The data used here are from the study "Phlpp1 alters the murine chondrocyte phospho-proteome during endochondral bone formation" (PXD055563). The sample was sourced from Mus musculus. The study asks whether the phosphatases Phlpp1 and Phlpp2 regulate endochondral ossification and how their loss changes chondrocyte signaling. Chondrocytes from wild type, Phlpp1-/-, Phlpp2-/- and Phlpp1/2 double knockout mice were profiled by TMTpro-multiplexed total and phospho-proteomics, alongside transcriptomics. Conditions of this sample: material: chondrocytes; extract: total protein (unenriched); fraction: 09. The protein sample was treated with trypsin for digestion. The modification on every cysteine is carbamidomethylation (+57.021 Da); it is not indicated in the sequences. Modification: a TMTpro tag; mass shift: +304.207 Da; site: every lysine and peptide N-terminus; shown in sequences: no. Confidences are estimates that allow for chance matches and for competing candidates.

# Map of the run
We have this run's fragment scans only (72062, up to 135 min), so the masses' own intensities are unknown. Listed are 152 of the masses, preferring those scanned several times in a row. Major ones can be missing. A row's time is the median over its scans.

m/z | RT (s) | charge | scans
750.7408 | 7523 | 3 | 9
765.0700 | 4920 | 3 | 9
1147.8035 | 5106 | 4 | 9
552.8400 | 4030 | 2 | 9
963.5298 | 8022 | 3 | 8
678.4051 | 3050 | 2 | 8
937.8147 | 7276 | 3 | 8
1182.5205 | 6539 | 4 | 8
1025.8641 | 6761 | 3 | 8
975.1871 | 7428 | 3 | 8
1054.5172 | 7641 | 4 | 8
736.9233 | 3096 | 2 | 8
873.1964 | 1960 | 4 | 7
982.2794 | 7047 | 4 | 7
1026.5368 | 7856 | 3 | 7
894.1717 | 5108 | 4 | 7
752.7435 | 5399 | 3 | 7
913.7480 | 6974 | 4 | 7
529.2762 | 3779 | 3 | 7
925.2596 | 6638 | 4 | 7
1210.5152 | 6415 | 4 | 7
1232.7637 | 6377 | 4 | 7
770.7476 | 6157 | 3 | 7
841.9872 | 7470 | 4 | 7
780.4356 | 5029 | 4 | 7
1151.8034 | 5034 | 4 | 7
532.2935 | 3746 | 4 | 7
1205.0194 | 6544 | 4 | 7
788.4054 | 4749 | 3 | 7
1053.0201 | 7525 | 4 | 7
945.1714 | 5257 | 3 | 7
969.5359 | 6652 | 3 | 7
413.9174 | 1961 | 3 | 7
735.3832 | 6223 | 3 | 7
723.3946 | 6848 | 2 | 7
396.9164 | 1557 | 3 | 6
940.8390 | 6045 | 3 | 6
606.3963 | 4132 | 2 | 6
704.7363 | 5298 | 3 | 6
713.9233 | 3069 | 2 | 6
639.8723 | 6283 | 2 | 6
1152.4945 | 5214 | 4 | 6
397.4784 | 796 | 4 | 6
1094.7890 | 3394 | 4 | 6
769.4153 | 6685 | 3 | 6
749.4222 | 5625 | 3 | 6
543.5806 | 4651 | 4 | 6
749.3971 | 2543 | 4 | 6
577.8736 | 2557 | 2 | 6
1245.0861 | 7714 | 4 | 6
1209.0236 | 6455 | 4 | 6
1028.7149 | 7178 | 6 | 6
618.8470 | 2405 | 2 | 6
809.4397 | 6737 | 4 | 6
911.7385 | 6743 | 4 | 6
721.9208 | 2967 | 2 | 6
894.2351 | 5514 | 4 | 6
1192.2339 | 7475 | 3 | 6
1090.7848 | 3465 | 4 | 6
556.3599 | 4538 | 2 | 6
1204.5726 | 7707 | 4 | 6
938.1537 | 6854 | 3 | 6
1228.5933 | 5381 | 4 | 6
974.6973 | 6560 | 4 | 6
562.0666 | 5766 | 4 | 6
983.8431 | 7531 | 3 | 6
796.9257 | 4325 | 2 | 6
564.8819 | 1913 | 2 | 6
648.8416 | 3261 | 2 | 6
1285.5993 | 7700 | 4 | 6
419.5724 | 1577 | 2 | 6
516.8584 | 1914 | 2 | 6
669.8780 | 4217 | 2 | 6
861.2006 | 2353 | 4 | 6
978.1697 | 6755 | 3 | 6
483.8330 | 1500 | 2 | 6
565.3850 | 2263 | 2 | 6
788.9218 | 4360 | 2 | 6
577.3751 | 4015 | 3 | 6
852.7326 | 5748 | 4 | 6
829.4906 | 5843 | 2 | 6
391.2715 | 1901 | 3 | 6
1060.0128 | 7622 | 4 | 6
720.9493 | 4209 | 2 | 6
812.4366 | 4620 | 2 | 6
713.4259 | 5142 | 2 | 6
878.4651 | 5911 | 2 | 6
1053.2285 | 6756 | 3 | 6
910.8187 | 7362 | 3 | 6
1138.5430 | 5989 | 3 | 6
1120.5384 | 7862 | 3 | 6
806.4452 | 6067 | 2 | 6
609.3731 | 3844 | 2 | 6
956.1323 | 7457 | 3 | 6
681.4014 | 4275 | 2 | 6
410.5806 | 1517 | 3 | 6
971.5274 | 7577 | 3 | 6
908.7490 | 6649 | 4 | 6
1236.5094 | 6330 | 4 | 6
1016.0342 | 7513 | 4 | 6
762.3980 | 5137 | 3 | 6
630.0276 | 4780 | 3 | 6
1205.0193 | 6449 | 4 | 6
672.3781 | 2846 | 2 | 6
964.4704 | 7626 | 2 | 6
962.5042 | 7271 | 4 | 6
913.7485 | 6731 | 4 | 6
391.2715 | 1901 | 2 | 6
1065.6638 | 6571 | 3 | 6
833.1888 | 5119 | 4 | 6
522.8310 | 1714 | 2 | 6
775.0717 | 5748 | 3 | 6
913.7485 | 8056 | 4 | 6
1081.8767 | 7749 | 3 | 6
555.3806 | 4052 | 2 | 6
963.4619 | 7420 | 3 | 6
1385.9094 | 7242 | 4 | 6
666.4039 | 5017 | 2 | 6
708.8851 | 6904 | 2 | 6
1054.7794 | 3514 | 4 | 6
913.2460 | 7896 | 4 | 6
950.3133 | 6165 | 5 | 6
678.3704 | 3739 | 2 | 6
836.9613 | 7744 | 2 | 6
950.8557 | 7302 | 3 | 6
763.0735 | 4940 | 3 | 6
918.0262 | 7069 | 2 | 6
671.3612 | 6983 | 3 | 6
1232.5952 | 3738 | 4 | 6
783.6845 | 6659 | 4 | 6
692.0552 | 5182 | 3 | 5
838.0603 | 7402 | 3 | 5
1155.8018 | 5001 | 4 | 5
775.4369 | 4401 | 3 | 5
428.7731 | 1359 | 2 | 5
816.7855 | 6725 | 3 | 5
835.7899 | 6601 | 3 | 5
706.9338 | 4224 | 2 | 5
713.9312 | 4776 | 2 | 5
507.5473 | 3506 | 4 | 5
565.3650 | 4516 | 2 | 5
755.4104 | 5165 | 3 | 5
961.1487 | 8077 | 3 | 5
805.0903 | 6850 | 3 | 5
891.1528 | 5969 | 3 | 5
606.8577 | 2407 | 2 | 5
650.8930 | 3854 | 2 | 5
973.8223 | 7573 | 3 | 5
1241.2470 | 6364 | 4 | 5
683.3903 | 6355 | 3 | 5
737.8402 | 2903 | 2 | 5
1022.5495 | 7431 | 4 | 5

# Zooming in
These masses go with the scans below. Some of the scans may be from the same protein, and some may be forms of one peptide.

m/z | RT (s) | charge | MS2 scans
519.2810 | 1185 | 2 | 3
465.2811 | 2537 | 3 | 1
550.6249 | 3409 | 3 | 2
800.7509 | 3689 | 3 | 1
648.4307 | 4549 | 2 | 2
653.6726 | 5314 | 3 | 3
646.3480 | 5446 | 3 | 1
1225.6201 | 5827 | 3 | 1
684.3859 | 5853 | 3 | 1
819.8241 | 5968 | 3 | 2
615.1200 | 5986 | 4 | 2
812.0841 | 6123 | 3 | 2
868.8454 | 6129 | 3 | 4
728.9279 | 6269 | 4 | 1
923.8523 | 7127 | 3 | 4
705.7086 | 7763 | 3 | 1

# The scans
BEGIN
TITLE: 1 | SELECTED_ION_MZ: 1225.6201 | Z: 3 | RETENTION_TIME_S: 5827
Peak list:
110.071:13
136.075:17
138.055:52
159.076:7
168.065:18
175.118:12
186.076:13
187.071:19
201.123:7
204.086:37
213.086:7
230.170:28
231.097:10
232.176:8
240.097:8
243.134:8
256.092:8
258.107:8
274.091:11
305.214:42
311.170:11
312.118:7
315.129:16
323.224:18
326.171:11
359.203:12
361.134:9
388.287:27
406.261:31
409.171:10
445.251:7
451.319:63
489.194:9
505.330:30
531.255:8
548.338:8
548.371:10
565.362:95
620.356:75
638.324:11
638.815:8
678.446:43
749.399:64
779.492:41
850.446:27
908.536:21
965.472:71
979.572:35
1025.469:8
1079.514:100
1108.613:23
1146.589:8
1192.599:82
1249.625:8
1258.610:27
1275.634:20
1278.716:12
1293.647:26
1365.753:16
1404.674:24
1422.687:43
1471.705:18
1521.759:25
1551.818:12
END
ID: TVDETDNLTEVSSGEQLDASGLEAETLNK via the M+1 peak (99%)
Fragment assignments: 159.076 is internal AS, 187.071 is internal GE, 213.086 is internal ET-H2O, 231.097 is internal ET, 240.097 is internal EQ-H2O, 243.134 is internal LE, 258.107 is internal EQ, 305.214 is intact tag, 315.129 is internal GEQ, 361.134 is internal SSGE, 406.261 is b1, 451.319 is y1, 505.330 is b2, 548.338 is y2-NH3, 565.362 is y2, 620.356 is b3, 678.446 is y3, 749.399 is b4, 779.492 is y4, 850.446 is b5, 908.536 is y5, 965.472 is b6, 979.572 is y6, 1079.514 is b7, 1108.613 is y7, 1192.599 is b8, 1275.634 is b9-H2O, 1278.716 is y9, 1293.647 is b9, 1365.753 is y10, 1404.674 is b10-H2O, 1422.687 is b10, 1521.759 is b11, 1551.818 is y12

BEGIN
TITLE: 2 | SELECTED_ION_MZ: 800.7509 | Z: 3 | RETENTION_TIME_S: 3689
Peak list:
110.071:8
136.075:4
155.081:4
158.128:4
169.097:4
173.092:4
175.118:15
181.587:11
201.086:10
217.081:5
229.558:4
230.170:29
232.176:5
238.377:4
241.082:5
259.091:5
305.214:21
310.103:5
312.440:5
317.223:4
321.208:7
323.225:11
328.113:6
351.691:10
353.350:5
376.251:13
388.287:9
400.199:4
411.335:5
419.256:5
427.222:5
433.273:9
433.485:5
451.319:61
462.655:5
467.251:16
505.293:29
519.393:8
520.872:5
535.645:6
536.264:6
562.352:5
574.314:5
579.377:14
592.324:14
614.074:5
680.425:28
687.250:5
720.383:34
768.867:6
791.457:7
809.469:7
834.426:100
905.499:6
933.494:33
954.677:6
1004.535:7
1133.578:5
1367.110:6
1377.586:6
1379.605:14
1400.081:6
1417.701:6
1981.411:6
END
ID: AESQNVAEESELETQK (99%)
Fragment assignments: 173.092 is internal AE-CO, 201.086 is internal AE, 217.081 is internal ES, 241.082 is internal EE-H2O, 259.091 is internal EE, 305.214 is intact tag, 376.251 is b1, 451.319 is y1, 505.293 is b2, 562.352 is y2-NH3, 574.314 is b3-H2O, 579.377 is y2, 592.324 is b3, 680.425 is y3, 720.383 is b4, 791.457 is y4-H2O, 809.469 is y4, 834.426 is b5, 905.499 is a6, 933.494 is b6, 1004.535 is b7, 1133.578 is b8

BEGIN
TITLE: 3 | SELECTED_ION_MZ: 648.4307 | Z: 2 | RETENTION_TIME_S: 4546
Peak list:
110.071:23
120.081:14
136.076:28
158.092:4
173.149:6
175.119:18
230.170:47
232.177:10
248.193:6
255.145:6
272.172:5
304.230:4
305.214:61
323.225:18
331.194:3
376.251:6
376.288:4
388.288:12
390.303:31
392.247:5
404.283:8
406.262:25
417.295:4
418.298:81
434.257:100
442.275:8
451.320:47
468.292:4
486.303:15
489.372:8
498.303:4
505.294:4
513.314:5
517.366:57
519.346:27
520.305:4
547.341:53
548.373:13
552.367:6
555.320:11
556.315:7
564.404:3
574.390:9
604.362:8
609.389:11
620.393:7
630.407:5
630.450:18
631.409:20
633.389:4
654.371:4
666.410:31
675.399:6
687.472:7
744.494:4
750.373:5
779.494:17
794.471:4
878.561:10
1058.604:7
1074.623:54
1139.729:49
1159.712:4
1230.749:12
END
ID: LVIGGTK (90%); IVLGGTK (5%)
These differ only by I and L, which have the same mass.
Fragment assignments, taking the likeliest candidate: 305.214 is intact tag, 390.303 is a1, 418.298 is b1, 451.320 is y1, 489.372 is a2, 517.366 is b2, 552.367 is y2, 609.389 is y3, 630.450 is b3, 666.410 is y4, 687.472 is b4, 744.494 is b5, 779.494 is y5, 878.561 is y6

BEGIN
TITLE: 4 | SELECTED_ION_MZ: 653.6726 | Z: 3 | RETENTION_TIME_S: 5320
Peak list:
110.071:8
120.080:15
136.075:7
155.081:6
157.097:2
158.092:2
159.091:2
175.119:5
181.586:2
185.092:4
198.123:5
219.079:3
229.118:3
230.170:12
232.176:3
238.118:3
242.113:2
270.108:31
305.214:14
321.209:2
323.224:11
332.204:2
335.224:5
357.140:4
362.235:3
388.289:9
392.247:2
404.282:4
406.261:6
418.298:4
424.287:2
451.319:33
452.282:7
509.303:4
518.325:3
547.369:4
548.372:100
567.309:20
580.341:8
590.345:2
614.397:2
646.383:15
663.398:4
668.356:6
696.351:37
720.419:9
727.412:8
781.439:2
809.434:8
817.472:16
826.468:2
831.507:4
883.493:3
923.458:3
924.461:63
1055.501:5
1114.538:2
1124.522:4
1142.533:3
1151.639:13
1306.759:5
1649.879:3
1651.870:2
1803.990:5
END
ID: FDELDMSPGDPK (99%)
Fragment assignments: 120.080 is imm(F), 155.081 is internal PG, 157.097 is internal SP-CO, 185.092 is internal SP, 219.079 is internal MS, 229.118 is internal LD, 242.113 is internal SPG, 270.108 is internal PGD, 305.214 is intact tag, 332.204 is y3²⁺, 357.140 is internal SPGD, 424.287 is a1, 451.319 is y1, 452.282 is b1, 548.372 is y2, 567.309 is b2, 663.398 is y3, 668.356 is a3, 696.351 is b3, 720.419 is y4, 781.439 is a4, 809.434 is b4, 817.472 is y5, 924.461 is b5, 1055.501 is b6, 1114.538 is a7, 1124.522 is b7-H2O, 1142.533 is b7

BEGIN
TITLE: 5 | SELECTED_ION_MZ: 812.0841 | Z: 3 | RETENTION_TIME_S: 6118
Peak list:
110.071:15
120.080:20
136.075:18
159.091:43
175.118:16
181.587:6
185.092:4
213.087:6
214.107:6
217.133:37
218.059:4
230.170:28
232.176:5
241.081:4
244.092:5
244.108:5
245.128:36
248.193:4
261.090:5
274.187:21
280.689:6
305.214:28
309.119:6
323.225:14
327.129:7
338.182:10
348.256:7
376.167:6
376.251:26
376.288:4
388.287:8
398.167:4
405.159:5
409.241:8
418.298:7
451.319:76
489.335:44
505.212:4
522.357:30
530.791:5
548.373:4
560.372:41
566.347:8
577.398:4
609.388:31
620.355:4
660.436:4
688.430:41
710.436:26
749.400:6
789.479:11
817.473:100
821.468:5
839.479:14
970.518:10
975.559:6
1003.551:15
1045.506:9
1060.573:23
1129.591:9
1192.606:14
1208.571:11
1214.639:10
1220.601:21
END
ID: ALAQEWGCPFMETSAK (99%)
Fragment assignments: 120.080 is imm(F), 159.091 is imm(W), 217.133 is internal PF-CO, 218.059 is internal GC, 244.108 is internal WG, 245.128 is internal PF, 261.090 is internal ME, 305.214 is intact tag, 348.256 is a1, 376.167 is internal PFM, 376.251 is b1, 405.159 is internal CPF, 451.319 is y1, 489.335 is b2, 505.212 is internal PFME, 522.357 is y2, 560.372 is b3, 609.388 is y3, 660.436 is a4, 688.430 is b4, 710.436 is y4, 789.479 is a5, 817.473 is b5, 821.468 is y5-H2O, 839.479 is y5, 970.518 is y6, 975.559 is a6, 1003.551 is b6, 1060.573 is b7, 1192.606 is a8, 1214.639 is y8, 1220.601 is b8

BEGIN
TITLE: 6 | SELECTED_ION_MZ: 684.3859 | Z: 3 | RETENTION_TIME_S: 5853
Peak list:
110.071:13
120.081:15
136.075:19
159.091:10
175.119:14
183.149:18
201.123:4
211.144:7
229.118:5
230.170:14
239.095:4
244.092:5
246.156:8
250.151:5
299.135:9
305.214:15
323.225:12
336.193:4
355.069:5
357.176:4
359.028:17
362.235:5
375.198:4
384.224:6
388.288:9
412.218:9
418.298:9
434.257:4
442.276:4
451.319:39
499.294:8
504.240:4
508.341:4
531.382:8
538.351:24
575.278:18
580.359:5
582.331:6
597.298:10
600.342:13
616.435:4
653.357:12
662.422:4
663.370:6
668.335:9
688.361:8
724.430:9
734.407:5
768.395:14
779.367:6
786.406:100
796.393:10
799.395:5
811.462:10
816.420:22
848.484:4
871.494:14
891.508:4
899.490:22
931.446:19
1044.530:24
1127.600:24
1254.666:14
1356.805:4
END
ID: GHTADLLDLSWSK (99%)
Fragment assignments: 110.071 is imm(H), 159.091 is imm(W), 201.123 is internal LS, 229.118 is internal DL, 250.151 is b2²⁺, 305.214 is intact tag, 336.193 is b4²⁺, 362.235 is b1, 451.319 is y1, 499.294 is b2, 538.351 is y2, 582.331 is b3-H2O, 600.342 is b3, 724.430 is y3, 768.395 is b5-H2O, 786.406 is b5, 811.462 is y4, 871.494 is a6, 899.490 is b6, 1127.600 is b8

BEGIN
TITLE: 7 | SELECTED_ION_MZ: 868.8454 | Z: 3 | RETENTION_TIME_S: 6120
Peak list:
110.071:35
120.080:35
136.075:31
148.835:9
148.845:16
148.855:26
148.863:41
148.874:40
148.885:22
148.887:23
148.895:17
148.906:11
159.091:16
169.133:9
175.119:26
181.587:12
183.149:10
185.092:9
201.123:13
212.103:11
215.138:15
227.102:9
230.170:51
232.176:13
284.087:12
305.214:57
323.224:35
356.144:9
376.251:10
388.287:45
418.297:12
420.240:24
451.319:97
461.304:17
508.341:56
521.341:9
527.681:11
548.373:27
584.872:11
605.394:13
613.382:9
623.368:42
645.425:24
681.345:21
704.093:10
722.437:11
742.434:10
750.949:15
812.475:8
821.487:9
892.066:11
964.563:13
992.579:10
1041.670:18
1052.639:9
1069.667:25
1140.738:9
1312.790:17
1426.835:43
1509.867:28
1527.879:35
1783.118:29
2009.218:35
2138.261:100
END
ID: unknown

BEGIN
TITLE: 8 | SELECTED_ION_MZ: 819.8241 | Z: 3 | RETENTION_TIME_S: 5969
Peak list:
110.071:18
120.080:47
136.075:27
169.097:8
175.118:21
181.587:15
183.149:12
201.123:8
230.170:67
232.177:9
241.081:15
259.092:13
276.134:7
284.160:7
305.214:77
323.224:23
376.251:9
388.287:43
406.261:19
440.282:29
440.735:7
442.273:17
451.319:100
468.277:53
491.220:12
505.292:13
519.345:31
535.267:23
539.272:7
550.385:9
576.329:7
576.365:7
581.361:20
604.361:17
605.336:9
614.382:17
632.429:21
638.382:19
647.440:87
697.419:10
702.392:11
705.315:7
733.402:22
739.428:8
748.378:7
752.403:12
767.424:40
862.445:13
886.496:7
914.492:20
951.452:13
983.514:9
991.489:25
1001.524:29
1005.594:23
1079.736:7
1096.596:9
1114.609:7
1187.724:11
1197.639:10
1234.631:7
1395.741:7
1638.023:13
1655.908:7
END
ID: YLGEFSITYKPVK (99%)
Fragment assignments: 120.080 is imm(F), 136.075 is imm(Y), 201.123 is internal SI, 305.214 is intact tag, 440.282 is a1, 451.319 is y1, 468.277 is b1, 550.385 is y2, 581.361 is b2, 638.382 is b3, 647.440 is y3, 697.419 is internal TYK, 739.428 is a4, 767.424 is b4, 886.496 is a5, 914.492 is b5, 983.514 is b6-H2O, 1001.524 is b6, 1079.736 is y4, 1096.596 is b7-H2O, 1114.609 is b7, 1197.639 is b8-H2O

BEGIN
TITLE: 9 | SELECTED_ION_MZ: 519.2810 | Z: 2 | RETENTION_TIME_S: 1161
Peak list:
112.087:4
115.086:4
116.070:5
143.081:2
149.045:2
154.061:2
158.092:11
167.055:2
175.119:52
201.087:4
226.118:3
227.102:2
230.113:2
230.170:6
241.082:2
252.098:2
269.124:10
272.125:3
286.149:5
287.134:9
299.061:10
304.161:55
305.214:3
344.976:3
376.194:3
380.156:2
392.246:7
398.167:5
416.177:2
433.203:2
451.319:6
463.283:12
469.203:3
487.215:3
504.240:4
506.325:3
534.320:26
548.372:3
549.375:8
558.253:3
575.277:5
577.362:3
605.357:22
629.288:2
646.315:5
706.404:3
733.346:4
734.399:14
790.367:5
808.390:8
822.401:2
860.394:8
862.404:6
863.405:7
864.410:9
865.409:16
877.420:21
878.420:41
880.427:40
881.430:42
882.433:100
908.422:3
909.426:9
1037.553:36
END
ID: SAAAEER (99%)
Fragment assignments: 112.087 is imm(R-NH3), 158.092 is y1-NH3, 175.119 is y1, 272.125 is internal AAE, 286.149 is y2-H2O, 287.134 is y2-NH3, 304.161 is y2, 305.214 is intact tag, 392.246 is b1, 416.177 is y3-NH3, 433.203 is y3, 463.283 is b2, 487.215 is y4-NH3, 504.240 is y4, 506.325 is a3, 534.320 is b3, 558.253 is y5-NH3, 575.277 is y5, 577.362 is a4, 605.357 is b4, 629.288 is y6-NH3, 646.315 is y6, 706.404 is a5, 734.399 is b5, 1037.553 is precursor

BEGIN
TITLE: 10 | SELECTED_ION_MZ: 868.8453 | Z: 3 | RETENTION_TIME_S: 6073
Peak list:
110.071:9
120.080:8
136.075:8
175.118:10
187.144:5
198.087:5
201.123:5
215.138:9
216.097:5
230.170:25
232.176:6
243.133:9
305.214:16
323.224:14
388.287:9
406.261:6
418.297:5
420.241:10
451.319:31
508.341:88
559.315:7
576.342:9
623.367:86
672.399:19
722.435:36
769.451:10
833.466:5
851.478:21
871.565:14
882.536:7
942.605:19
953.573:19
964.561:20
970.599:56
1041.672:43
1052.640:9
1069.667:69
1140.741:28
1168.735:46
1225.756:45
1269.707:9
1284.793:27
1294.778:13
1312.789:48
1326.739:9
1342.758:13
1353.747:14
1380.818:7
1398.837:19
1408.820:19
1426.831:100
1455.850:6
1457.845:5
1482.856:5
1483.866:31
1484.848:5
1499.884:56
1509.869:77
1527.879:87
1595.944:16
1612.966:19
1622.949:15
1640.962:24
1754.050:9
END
ID: DRLPLAVVGSNTIIEVN[Deamidated]GK (99%)
Fragment assignments: 187.144 is internal TI-CO, 198.087 is internal NT-H2O, 215.138 is internal TI, 216.097 is internal NT, 243.133 is internal IE, 305.214 is intact tag, 420.241 is b1, 451.319 is y1, 508.341 is y2, 559.315 is b2-NH3, 576.342 is b2, 623.367 is y3, 672.399 is b3-NH3, 722.435 is y4, 769.451 is b4-NH3, 833.466 is y5-H2O, 851.478 is y5, 882.536 is b5-NH3, 942.605 is a6, 953.573 is b6-NH3, 964.561 is y6, 970.599 is b6, 1041.672 is a7, 1052.640 is b7-NH3, 1069.667 is b7, 1140.741 is a8, 1168.735 is b8, 1225.756 is b9, 1284.793 is a10, 1294.778 is b10-H2O, 1312.789 is b10, 1398.837 is a11, 1408.820 is b11-H2O, 1426.831 is b11, 1499.884 is a12, 1509.869 is b12-H2O, 1527.879 is b12, 1612.966 is a13, 1622.949 is b13-H2O, 1640.962 is b13, 1754.050 is b14

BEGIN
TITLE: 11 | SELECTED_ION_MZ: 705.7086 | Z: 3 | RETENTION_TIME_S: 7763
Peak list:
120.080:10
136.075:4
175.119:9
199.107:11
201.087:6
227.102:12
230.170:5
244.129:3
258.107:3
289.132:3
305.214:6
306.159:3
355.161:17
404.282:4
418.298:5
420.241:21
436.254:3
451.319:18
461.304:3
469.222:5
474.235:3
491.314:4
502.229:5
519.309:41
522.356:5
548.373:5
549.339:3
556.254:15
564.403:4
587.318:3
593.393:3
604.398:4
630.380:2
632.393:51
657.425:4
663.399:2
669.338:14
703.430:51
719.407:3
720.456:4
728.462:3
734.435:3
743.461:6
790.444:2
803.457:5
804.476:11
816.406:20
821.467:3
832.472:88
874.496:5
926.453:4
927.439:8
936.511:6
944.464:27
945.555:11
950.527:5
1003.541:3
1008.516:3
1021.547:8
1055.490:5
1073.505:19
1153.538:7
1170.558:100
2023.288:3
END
ID: DVLAEIPEQFLSYMR (99%)
Fragment assignments: 120.080 is imm(F), 136.075 is imm(Y), 175.119 is y1, 199.107 is internal PE-CO, 201.087 is internal AE, 227.102 is internal PE, 258.107 is internal EQ, 289.132 is y2-NH3, 305.214 is intact tag, 306.159 is y2, 355.161 is internal PEQ, 420.241 is b1, 469.222 is y3, 491.314 is a2, 502.229 is internal PEQF, 519.309 is b2, 556.254 is y4, 604.398 is a3, 632.393 is b3, 669.338 is y5, 703.430 is b4, 804.476 is a5, 816.406 is y6, 832.472 is b5, 926.453 is y7-H2O, 927.439 is y7-NH3, 944.464 is y7, 945.555 is b6, 1055.490 is y8-H2O, 1073.505 is y8, 1153.538 is y9-NH3, 1170.558 is y9
Apparently also in the isolation window: VPELMEMFLPATK, 3+, precursor 705.40. Ions: 451.319 is y1, 630.380 is b3, 720.456 is y4, 743.461 is b4, 874.496 is b5, 1003.541 is b6

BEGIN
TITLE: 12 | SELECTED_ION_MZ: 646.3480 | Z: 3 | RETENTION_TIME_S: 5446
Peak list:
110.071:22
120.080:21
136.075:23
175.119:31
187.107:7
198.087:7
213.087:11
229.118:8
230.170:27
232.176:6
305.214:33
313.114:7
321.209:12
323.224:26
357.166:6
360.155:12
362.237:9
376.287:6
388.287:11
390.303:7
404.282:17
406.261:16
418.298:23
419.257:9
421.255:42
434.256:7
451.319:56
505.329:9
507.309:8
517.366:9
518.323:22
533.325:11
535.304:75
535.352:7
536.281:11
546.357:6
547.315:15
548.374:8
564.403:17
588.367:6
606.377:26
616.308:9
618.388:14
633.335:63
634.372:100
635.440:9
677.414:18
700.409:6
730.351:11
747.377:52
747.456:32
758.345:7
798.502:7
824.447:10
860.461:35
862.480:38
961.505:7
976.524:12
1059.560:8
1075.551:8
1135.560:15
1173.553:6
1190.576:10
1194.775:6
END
ID: TEVIDNTLNPDFVR (99%)
Fragment assignments: 120.080 is imm(F), 175.119 is y1, 213.087 is internal PD, 229.118 is internal EV, 305.214 is intact tag, 360.155 is internal PDF, 406.261 is b1, 421.255 is y3, 507.309 is a2, 535.304 is b2, 536.281 is y4, 606.377 is a3, 616.308 is y5-NH3, 633.335 is y5, 634.372 is b3, 730.351 is y6-NH3, 747.377 is y6, 747.456 is b4, 860.461 is y7, 862.480 is b5, 961.505 is y8, 976.524 is b6, 1059.560 is b7-H2O, 1075.551 is y9, 1173.553 is y10-NH3, 1190.576 is y10

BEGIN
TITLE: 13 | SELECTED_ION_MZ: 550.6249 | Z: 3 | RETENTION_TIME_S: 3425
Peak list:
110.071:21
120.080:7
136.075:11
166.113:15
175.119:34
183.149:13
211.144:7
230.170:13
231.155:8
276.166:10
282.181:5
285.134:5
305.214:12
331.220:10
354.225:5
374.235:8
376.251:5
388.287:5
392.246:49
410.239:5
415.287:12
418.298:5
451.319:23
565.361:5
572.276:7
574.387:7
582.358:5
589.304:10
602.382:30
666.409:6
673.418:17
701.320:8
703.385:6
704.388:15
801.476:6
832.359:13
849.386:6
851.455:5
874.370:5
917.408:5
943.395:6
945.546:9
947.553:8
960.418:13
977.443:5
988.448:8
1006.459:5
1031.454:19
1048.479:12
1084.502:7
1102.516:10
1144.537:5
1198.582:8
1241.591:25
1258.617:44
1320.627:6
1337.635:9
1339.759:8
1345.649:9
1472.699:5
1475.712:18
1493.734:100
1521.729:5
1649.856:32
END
ID: SPLAQMEEERR (99%)
Fragment assignments: 166.113 is y2²⁺, 175.119 is y1, 183.149 is internal PL-CO, 211.144 is internal PL, 282.181 is internal PLA, 305.214 is intact tag, 331.220 is y2, 392.246 is b1, 410.239 is internal PLAQ, 572.276 is y4-NH3, 574.387 is a3, 589.304 is y4, 602.382 is b3, 673.418 is b4, 701.320 is y5-NH3, 801.476 is b5, 832.359 is y6-NH3, 849.386 is y6, 960.418 is y7-NH3, 977.443 is y7, 1031.454 is y8-NH3, 1048.479 is y8, 1144.537 is y9-NH3, 1241.591 is y10-NH3, 1258.617 is y10, 1649.856 is precursor

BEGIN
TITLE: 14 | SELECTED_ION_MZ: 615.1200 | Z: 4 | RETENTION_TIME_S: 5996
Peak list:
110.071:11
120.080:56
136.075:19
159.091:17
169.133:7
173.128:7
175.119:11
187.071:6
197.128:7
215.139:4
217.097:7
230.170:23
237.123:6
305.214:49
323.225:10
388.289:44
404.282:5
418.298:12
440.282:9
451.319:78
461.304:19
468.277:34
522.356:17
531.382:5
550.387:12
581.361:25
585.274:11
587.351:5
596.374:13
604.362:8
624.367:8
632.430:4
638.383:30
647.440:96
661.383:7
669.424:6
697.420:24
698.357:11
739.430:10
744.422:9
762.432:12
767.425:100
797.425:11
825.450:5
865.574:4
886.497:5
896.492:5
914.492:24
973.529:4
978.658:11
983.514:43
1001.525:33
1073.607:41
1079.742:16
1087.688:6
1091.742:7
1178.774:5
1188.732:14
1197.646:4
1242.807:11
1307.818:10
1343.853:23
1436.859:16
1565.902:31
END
Same neutral mass as scan 8, at another charge and at about the same time. Shared peaks include scan 8's b3, b4, b5, b6, y1, y2, y3 and y4.
ID: YLGEFSITYKPVK (99%)
Fragment assignments: 120.080 is imm(F), 136.075 is imm(Y), 169.133 is internal PV-CO, 187.071 is internal GE, 197.128 is internal PV, 215.139 is internal IT, 305.214 is intact tag, 440.282 is a1, 451.319 is y1, 468.277 is b1, 550.387 is y2, 581.361 is b2, 596.374 is internal YK, 638.383 is b3, 647.440 is y3, 697.420 is internal TYK, 739.430 is a4, 767.425 is b4, 886.497 is a5, 914.492 is b5, 973.529 is a6, 983.514 is b6-H2O, 1001.525 is b6, 1079.742 is y4, 1197.646 is b8-H2O, 1242.807 is y5, 1343.853 is y6

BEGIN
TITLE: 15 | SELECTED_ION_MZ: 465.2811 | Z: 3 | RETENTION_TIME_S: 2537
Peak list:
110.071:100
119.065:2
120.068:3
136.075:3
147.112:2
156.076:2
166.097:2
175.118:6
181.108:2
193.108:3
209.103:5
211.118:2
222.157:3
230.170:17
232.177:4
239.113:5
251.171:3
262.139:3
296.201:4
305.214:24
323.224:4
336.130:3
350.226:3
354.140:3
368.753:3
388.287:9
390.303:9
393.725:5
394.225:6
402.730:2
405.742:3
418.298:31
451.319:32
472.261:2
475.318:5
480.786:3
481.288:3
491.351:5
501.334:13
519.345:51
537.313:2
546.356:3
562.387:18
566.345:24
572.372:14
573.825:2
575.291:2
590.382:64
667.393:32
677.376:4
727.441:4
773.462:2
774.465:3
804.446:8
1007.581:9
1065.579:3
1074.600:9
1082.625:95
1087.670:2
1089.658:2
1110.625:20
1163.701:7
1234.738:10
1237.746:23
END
ID: LTAHTDK (99%)
Fragment assignments: 110.071 is imm(H), 181.108 is internal AH-CO, 209.103 is internal AH, 211.118 is internal HT-CO, 239.113 is internal HT, 305.214 is intact tag, 336.130 is internal HTD-H2O, 354.140 is internal HTD, 390.303 is a1, 393.725 is y4-H2O²⁺, 402.730 is y4²⁺, 405.742 is b5-H2O²⁺, 418.298 is b1, 451.319 is y1, 472.261 is b6²⁺, 491.351 is a2, 501.334 is b2-H2O, 519.345 is b2, 562.387 is a3, 566.345 is y2, 572.372 is b3-H2O, 590.382 is b3, 667.393 is y3, 727.441 is b4, 804.446 is y4

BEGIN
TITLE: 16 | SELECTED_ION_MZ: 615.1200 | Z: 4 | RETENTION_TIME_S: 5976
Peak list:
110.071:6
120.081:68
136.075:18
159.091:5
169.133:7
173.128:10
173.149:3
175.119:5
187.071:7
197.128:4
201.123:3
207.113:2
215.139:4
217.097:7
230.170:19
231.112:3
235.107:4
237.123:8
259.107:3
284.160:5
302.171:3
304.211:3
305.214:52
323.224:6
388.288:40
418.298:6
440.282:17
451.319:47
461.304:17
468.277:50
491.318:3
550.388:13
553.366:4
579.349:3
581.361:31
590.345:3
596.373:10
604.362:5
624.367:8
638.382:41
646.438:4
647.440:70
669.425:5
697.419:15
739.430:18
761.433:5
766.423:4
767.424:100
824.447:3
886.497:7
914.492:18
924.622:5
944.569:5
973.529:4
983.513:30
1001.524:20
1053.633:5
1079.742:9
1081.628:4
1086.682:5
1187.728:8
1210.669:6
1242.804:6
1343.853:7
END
Same precursor as scan 14 and at about the same time. Recurring here: that scan's b5, b6, y1, y2, y3, y4, y5 and y6.
ID: YLGEFSITYKPVK (99%)
Fragment assignments: 120.081 is imm(F), 136.075 is imm(Y), 169.133 is internal PV-CO, 173.128 is internal SI-CO, 187.071 is internal GE, 197.128 is internal PV, 201.123 is internal SI, 207.113 is internal FS-CO, 215.139 is internal IT, 217.097 is internal FS-H2O, 235.107 is internal FS, 284.160 is internal SIT-H2O, 302.171 is internal SIT, 305.214 is intact tag, 440.282 is a1, 451.319 is y1, 468.277 is b1, 550.388 is y2, 553.366 is a2, 581.361 is b2, 596.373 is internal YK, 638.382 is b3, 647.440 is y3, 697.419 is internal TYK, 739.430 is a4, 767.424 is b4, 886.497 is a5, 914.492 is b5, 973.529 is a6, 983.513 is b6-H2O, 1001.524 is b6, 1079.742 is y4, 1242.804 is y5, 1343.853 is y6

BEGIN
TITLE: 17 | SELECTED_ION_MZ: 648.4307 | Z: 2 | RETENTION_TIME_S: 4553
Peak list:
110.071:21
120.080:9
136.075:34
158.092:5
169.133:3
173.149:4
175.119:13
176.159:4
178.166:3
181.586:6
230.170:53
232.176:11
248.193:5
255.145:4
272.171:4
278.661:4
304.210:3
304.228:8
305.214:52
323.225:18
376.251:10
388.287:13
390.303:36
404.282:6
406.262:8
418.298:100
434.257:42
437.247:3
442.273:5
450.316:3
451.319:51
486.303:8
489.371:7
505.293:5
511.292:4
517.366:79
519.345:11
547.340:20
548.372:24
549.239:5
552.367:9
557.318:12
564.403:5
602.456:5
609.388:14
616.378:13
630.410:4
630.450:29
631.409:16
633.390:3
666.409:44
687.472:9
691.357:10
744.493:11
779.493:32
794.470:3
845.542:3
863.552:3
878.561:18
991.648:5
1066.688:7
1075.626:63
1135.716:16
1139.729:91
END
The same precursor as scan 3 and at about the same time. Recurring here: that scan's b4, b5, y1, y2, y3, y4, y5 and y6.
ID: LVIGGTK (90%); IVLGGTK (5%)
These differ only by I and L, which have the same mass.
Fragment assignments, taking the likeliest candidate: 305.214 is intact tag, 390.303 is a1, 418.298 is b1, 451.319 is y1, 489.371 is a2, 517.366 is b2, 552.367 is y2, 602.456 is a3, 609.388 is y3, 630.450 is b3, 666.409 is y4, 687.472 is b4, 744.493 is b5, 779.493 is y5, 845.542 is b6, 878.561 is y6

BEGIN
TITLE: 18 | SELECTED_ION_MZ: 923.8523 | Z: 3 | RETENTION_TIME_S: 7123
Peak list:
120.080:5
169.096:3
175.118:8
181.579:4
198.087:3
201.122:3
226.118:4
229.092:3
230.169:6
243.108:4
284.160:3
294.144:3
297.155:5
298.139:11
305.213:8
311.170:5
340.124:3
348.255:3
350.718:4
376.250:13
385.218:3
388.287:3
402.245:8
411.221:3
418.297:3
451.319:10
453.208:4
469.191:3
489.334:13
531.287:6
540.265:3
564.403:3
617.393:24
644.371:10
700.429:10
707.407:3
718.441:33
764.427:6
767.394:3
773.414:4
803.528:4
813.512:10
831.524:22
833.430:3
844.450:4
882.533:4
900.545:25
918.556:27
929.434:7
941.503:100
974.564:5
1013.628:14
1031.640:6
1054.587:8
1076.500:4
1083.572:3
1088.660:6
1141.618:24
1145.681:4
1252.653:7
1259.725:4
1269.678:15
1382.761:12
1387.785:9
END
ID: ALQTLSLGGNQLQSIPAEIENLR (99%)
Fragment assignments: 169.096 is internal PA, 175.118 is y1, 201.122 is internal LS, 229.092 is internal GGN, 243.108 is internal NQ, 298.139 is internal PAE, 305.213 is intact tag, 348.255 is a1, 376.250 is b1, 385.218 is y3-NH3, 402.245 is y3, 411.221 is internal IPAE, 489.334 is b2, 531.287 is y4, 540.265 is internal PAEIE, 617.393 is b3, 644.371 is y5, 700.429 is b4-H2O, 718.441 is b4, 773.414 is y6, 803.528 is a5, 813.512 is b5-H2O, 831.524 is b5, 844.450 is y7, 900.545 is b6-H2O, 918.556 is b6, 941.503 is y8, 1013.628 is b7-H2O, 1031.640 is b7, 1054.587 is y9, 1088.660 is b8, 1141.618 is y10, 1145.681 is b9, 1252.653 is y11-NH3, 1259.725 is b10, 1269.678 is y11, 1382.761 is y12, 1387.785 is b11

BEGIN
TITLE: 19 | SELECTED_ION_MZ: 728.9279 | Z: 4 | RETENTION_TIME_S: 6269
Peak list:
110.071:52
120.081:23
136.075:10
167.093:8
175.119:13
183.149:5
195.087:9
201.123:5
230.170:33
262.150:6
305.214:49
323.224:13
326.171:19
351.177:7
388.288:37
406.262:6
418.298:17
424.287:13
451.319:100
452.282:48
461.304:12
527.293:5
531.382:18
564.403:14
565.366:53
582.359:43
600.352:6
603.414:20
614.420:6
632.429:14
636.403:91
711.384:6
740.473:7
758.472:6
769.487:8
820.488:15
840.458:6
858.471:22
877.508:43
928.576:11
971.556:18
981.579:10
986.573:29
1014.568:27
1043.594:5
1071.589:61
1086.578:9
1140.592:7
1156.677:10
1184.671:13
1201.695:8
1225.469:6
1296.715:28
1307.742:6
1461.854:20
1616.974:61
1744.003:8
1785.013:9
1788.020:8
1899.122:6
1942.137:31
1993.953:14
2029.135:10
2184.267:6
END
ID: FIAPSGHGLKPLDIEFMK (99%)
Fragment assignments: 110.071 is imm(H), 120.081 is imm(F), 167.093 is internal GH-CO, 195.087 is internal GH, 305.214 is intact tag, 326.171 is internal PLD, 424.287 is a1, 451.319 is y1, 452.282 is b1, 527.293 is b8-H2O²⁺, 565.366 is b2, 582.359 is y2, 603.414 is internal GLK, 636.403 is b3, 740.473 is internal HGLK, 758.472 is internal KPLD, 820.488 is b5, 840.458 is y4-H2O, 858.471 is y4, 877.508 is b6, 971.556 is y5, 986.573 is a7, 1014.568 is b7, 1043.594 is a8, 1071.589 is b8, 1086.578 is y6, 1156.677 is a9, 1184.671 is b9, 1296.715 is y8, 1616.974 is b10, 1899.122 is y11, 1942.137 is b13, 2184.267 is b15

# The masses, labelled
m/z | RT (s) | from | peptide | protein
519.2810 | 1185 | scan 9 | SAAAEER | Septin7 (or a close relative)
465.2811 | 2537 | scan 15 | LTAHTDK | Pwp1
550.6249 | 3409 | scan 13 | SPLAQMEEERR | Septin7
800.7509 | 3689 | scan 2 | AESQNVAEESELETQK | Wdr44
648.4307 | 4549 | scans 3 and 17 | LVIGGTK | Pwp1 (or a close relative)
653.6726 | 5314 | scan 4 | FDELDMSPGDPK | Tbc1d10a
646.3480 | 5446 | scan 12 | TEVIDNTLNPDFVR | Cpne8 (or a close relative)
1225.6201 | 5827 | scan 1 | TVDETDNLTEVSSGEQLDASGLEAETLNK via the M+1 peak | Wdr44
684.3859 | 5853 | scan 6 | GHTADLLDLSWSK | Wdr44
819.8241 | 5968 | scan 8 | YLGEFSITYKPVK | Rps15
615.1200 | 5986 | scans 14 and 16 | YLGEFSITYKPVK | Rps15
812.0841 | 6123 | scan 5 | ALAQEWGCPFMETSAK | Rap2c
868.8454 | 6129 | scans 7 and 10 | DRLPLAVVGSNTIIEVN[Deamidated]GK | Septin7
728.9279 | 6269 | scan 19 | FIAPSGHGLKPLDIEFMK | Septin7
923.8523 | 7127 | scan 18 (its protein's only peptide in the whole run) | ALQTLSLGGNQLQSIPAEIENLR | Lrrc58 (rests on one peptide)
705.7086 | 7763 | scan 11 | DVLAEIPEQFLSYMR | Cpne8

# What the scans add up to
- Scans 1, 2 and 6: 3 peptides of WD repeat-containing protein 44 (Wdr44, Q6NVE8). These scans cover residues 124-139, 153-181 and 607-619 of its 915 residues.
- Scans 3, 15 and 17: 2 peptides of Periodic tryptophan protein 1 homolog (Pwp1, Q99LL5). These scans cover residues 294-300 and 475-481 of its 501 residues. 1 of the peptides could also come from a close relative.
- Scans 9, 10, 13 and 19: 4 peptides of Septin-7 (Septin7, O55131). These scans cover residues 7-13, 163-180, 241-259 and 333-343 of its 436 residues. 1 of the peptides could also come from a close relative.
- Scans 11 and 12: 2 peptides of Copine-8 (Cpne8, Q9DC53). These scans cover residues 79-92 and 539-553 of its 577 residues. 1 of the peptides could also come from a close relative.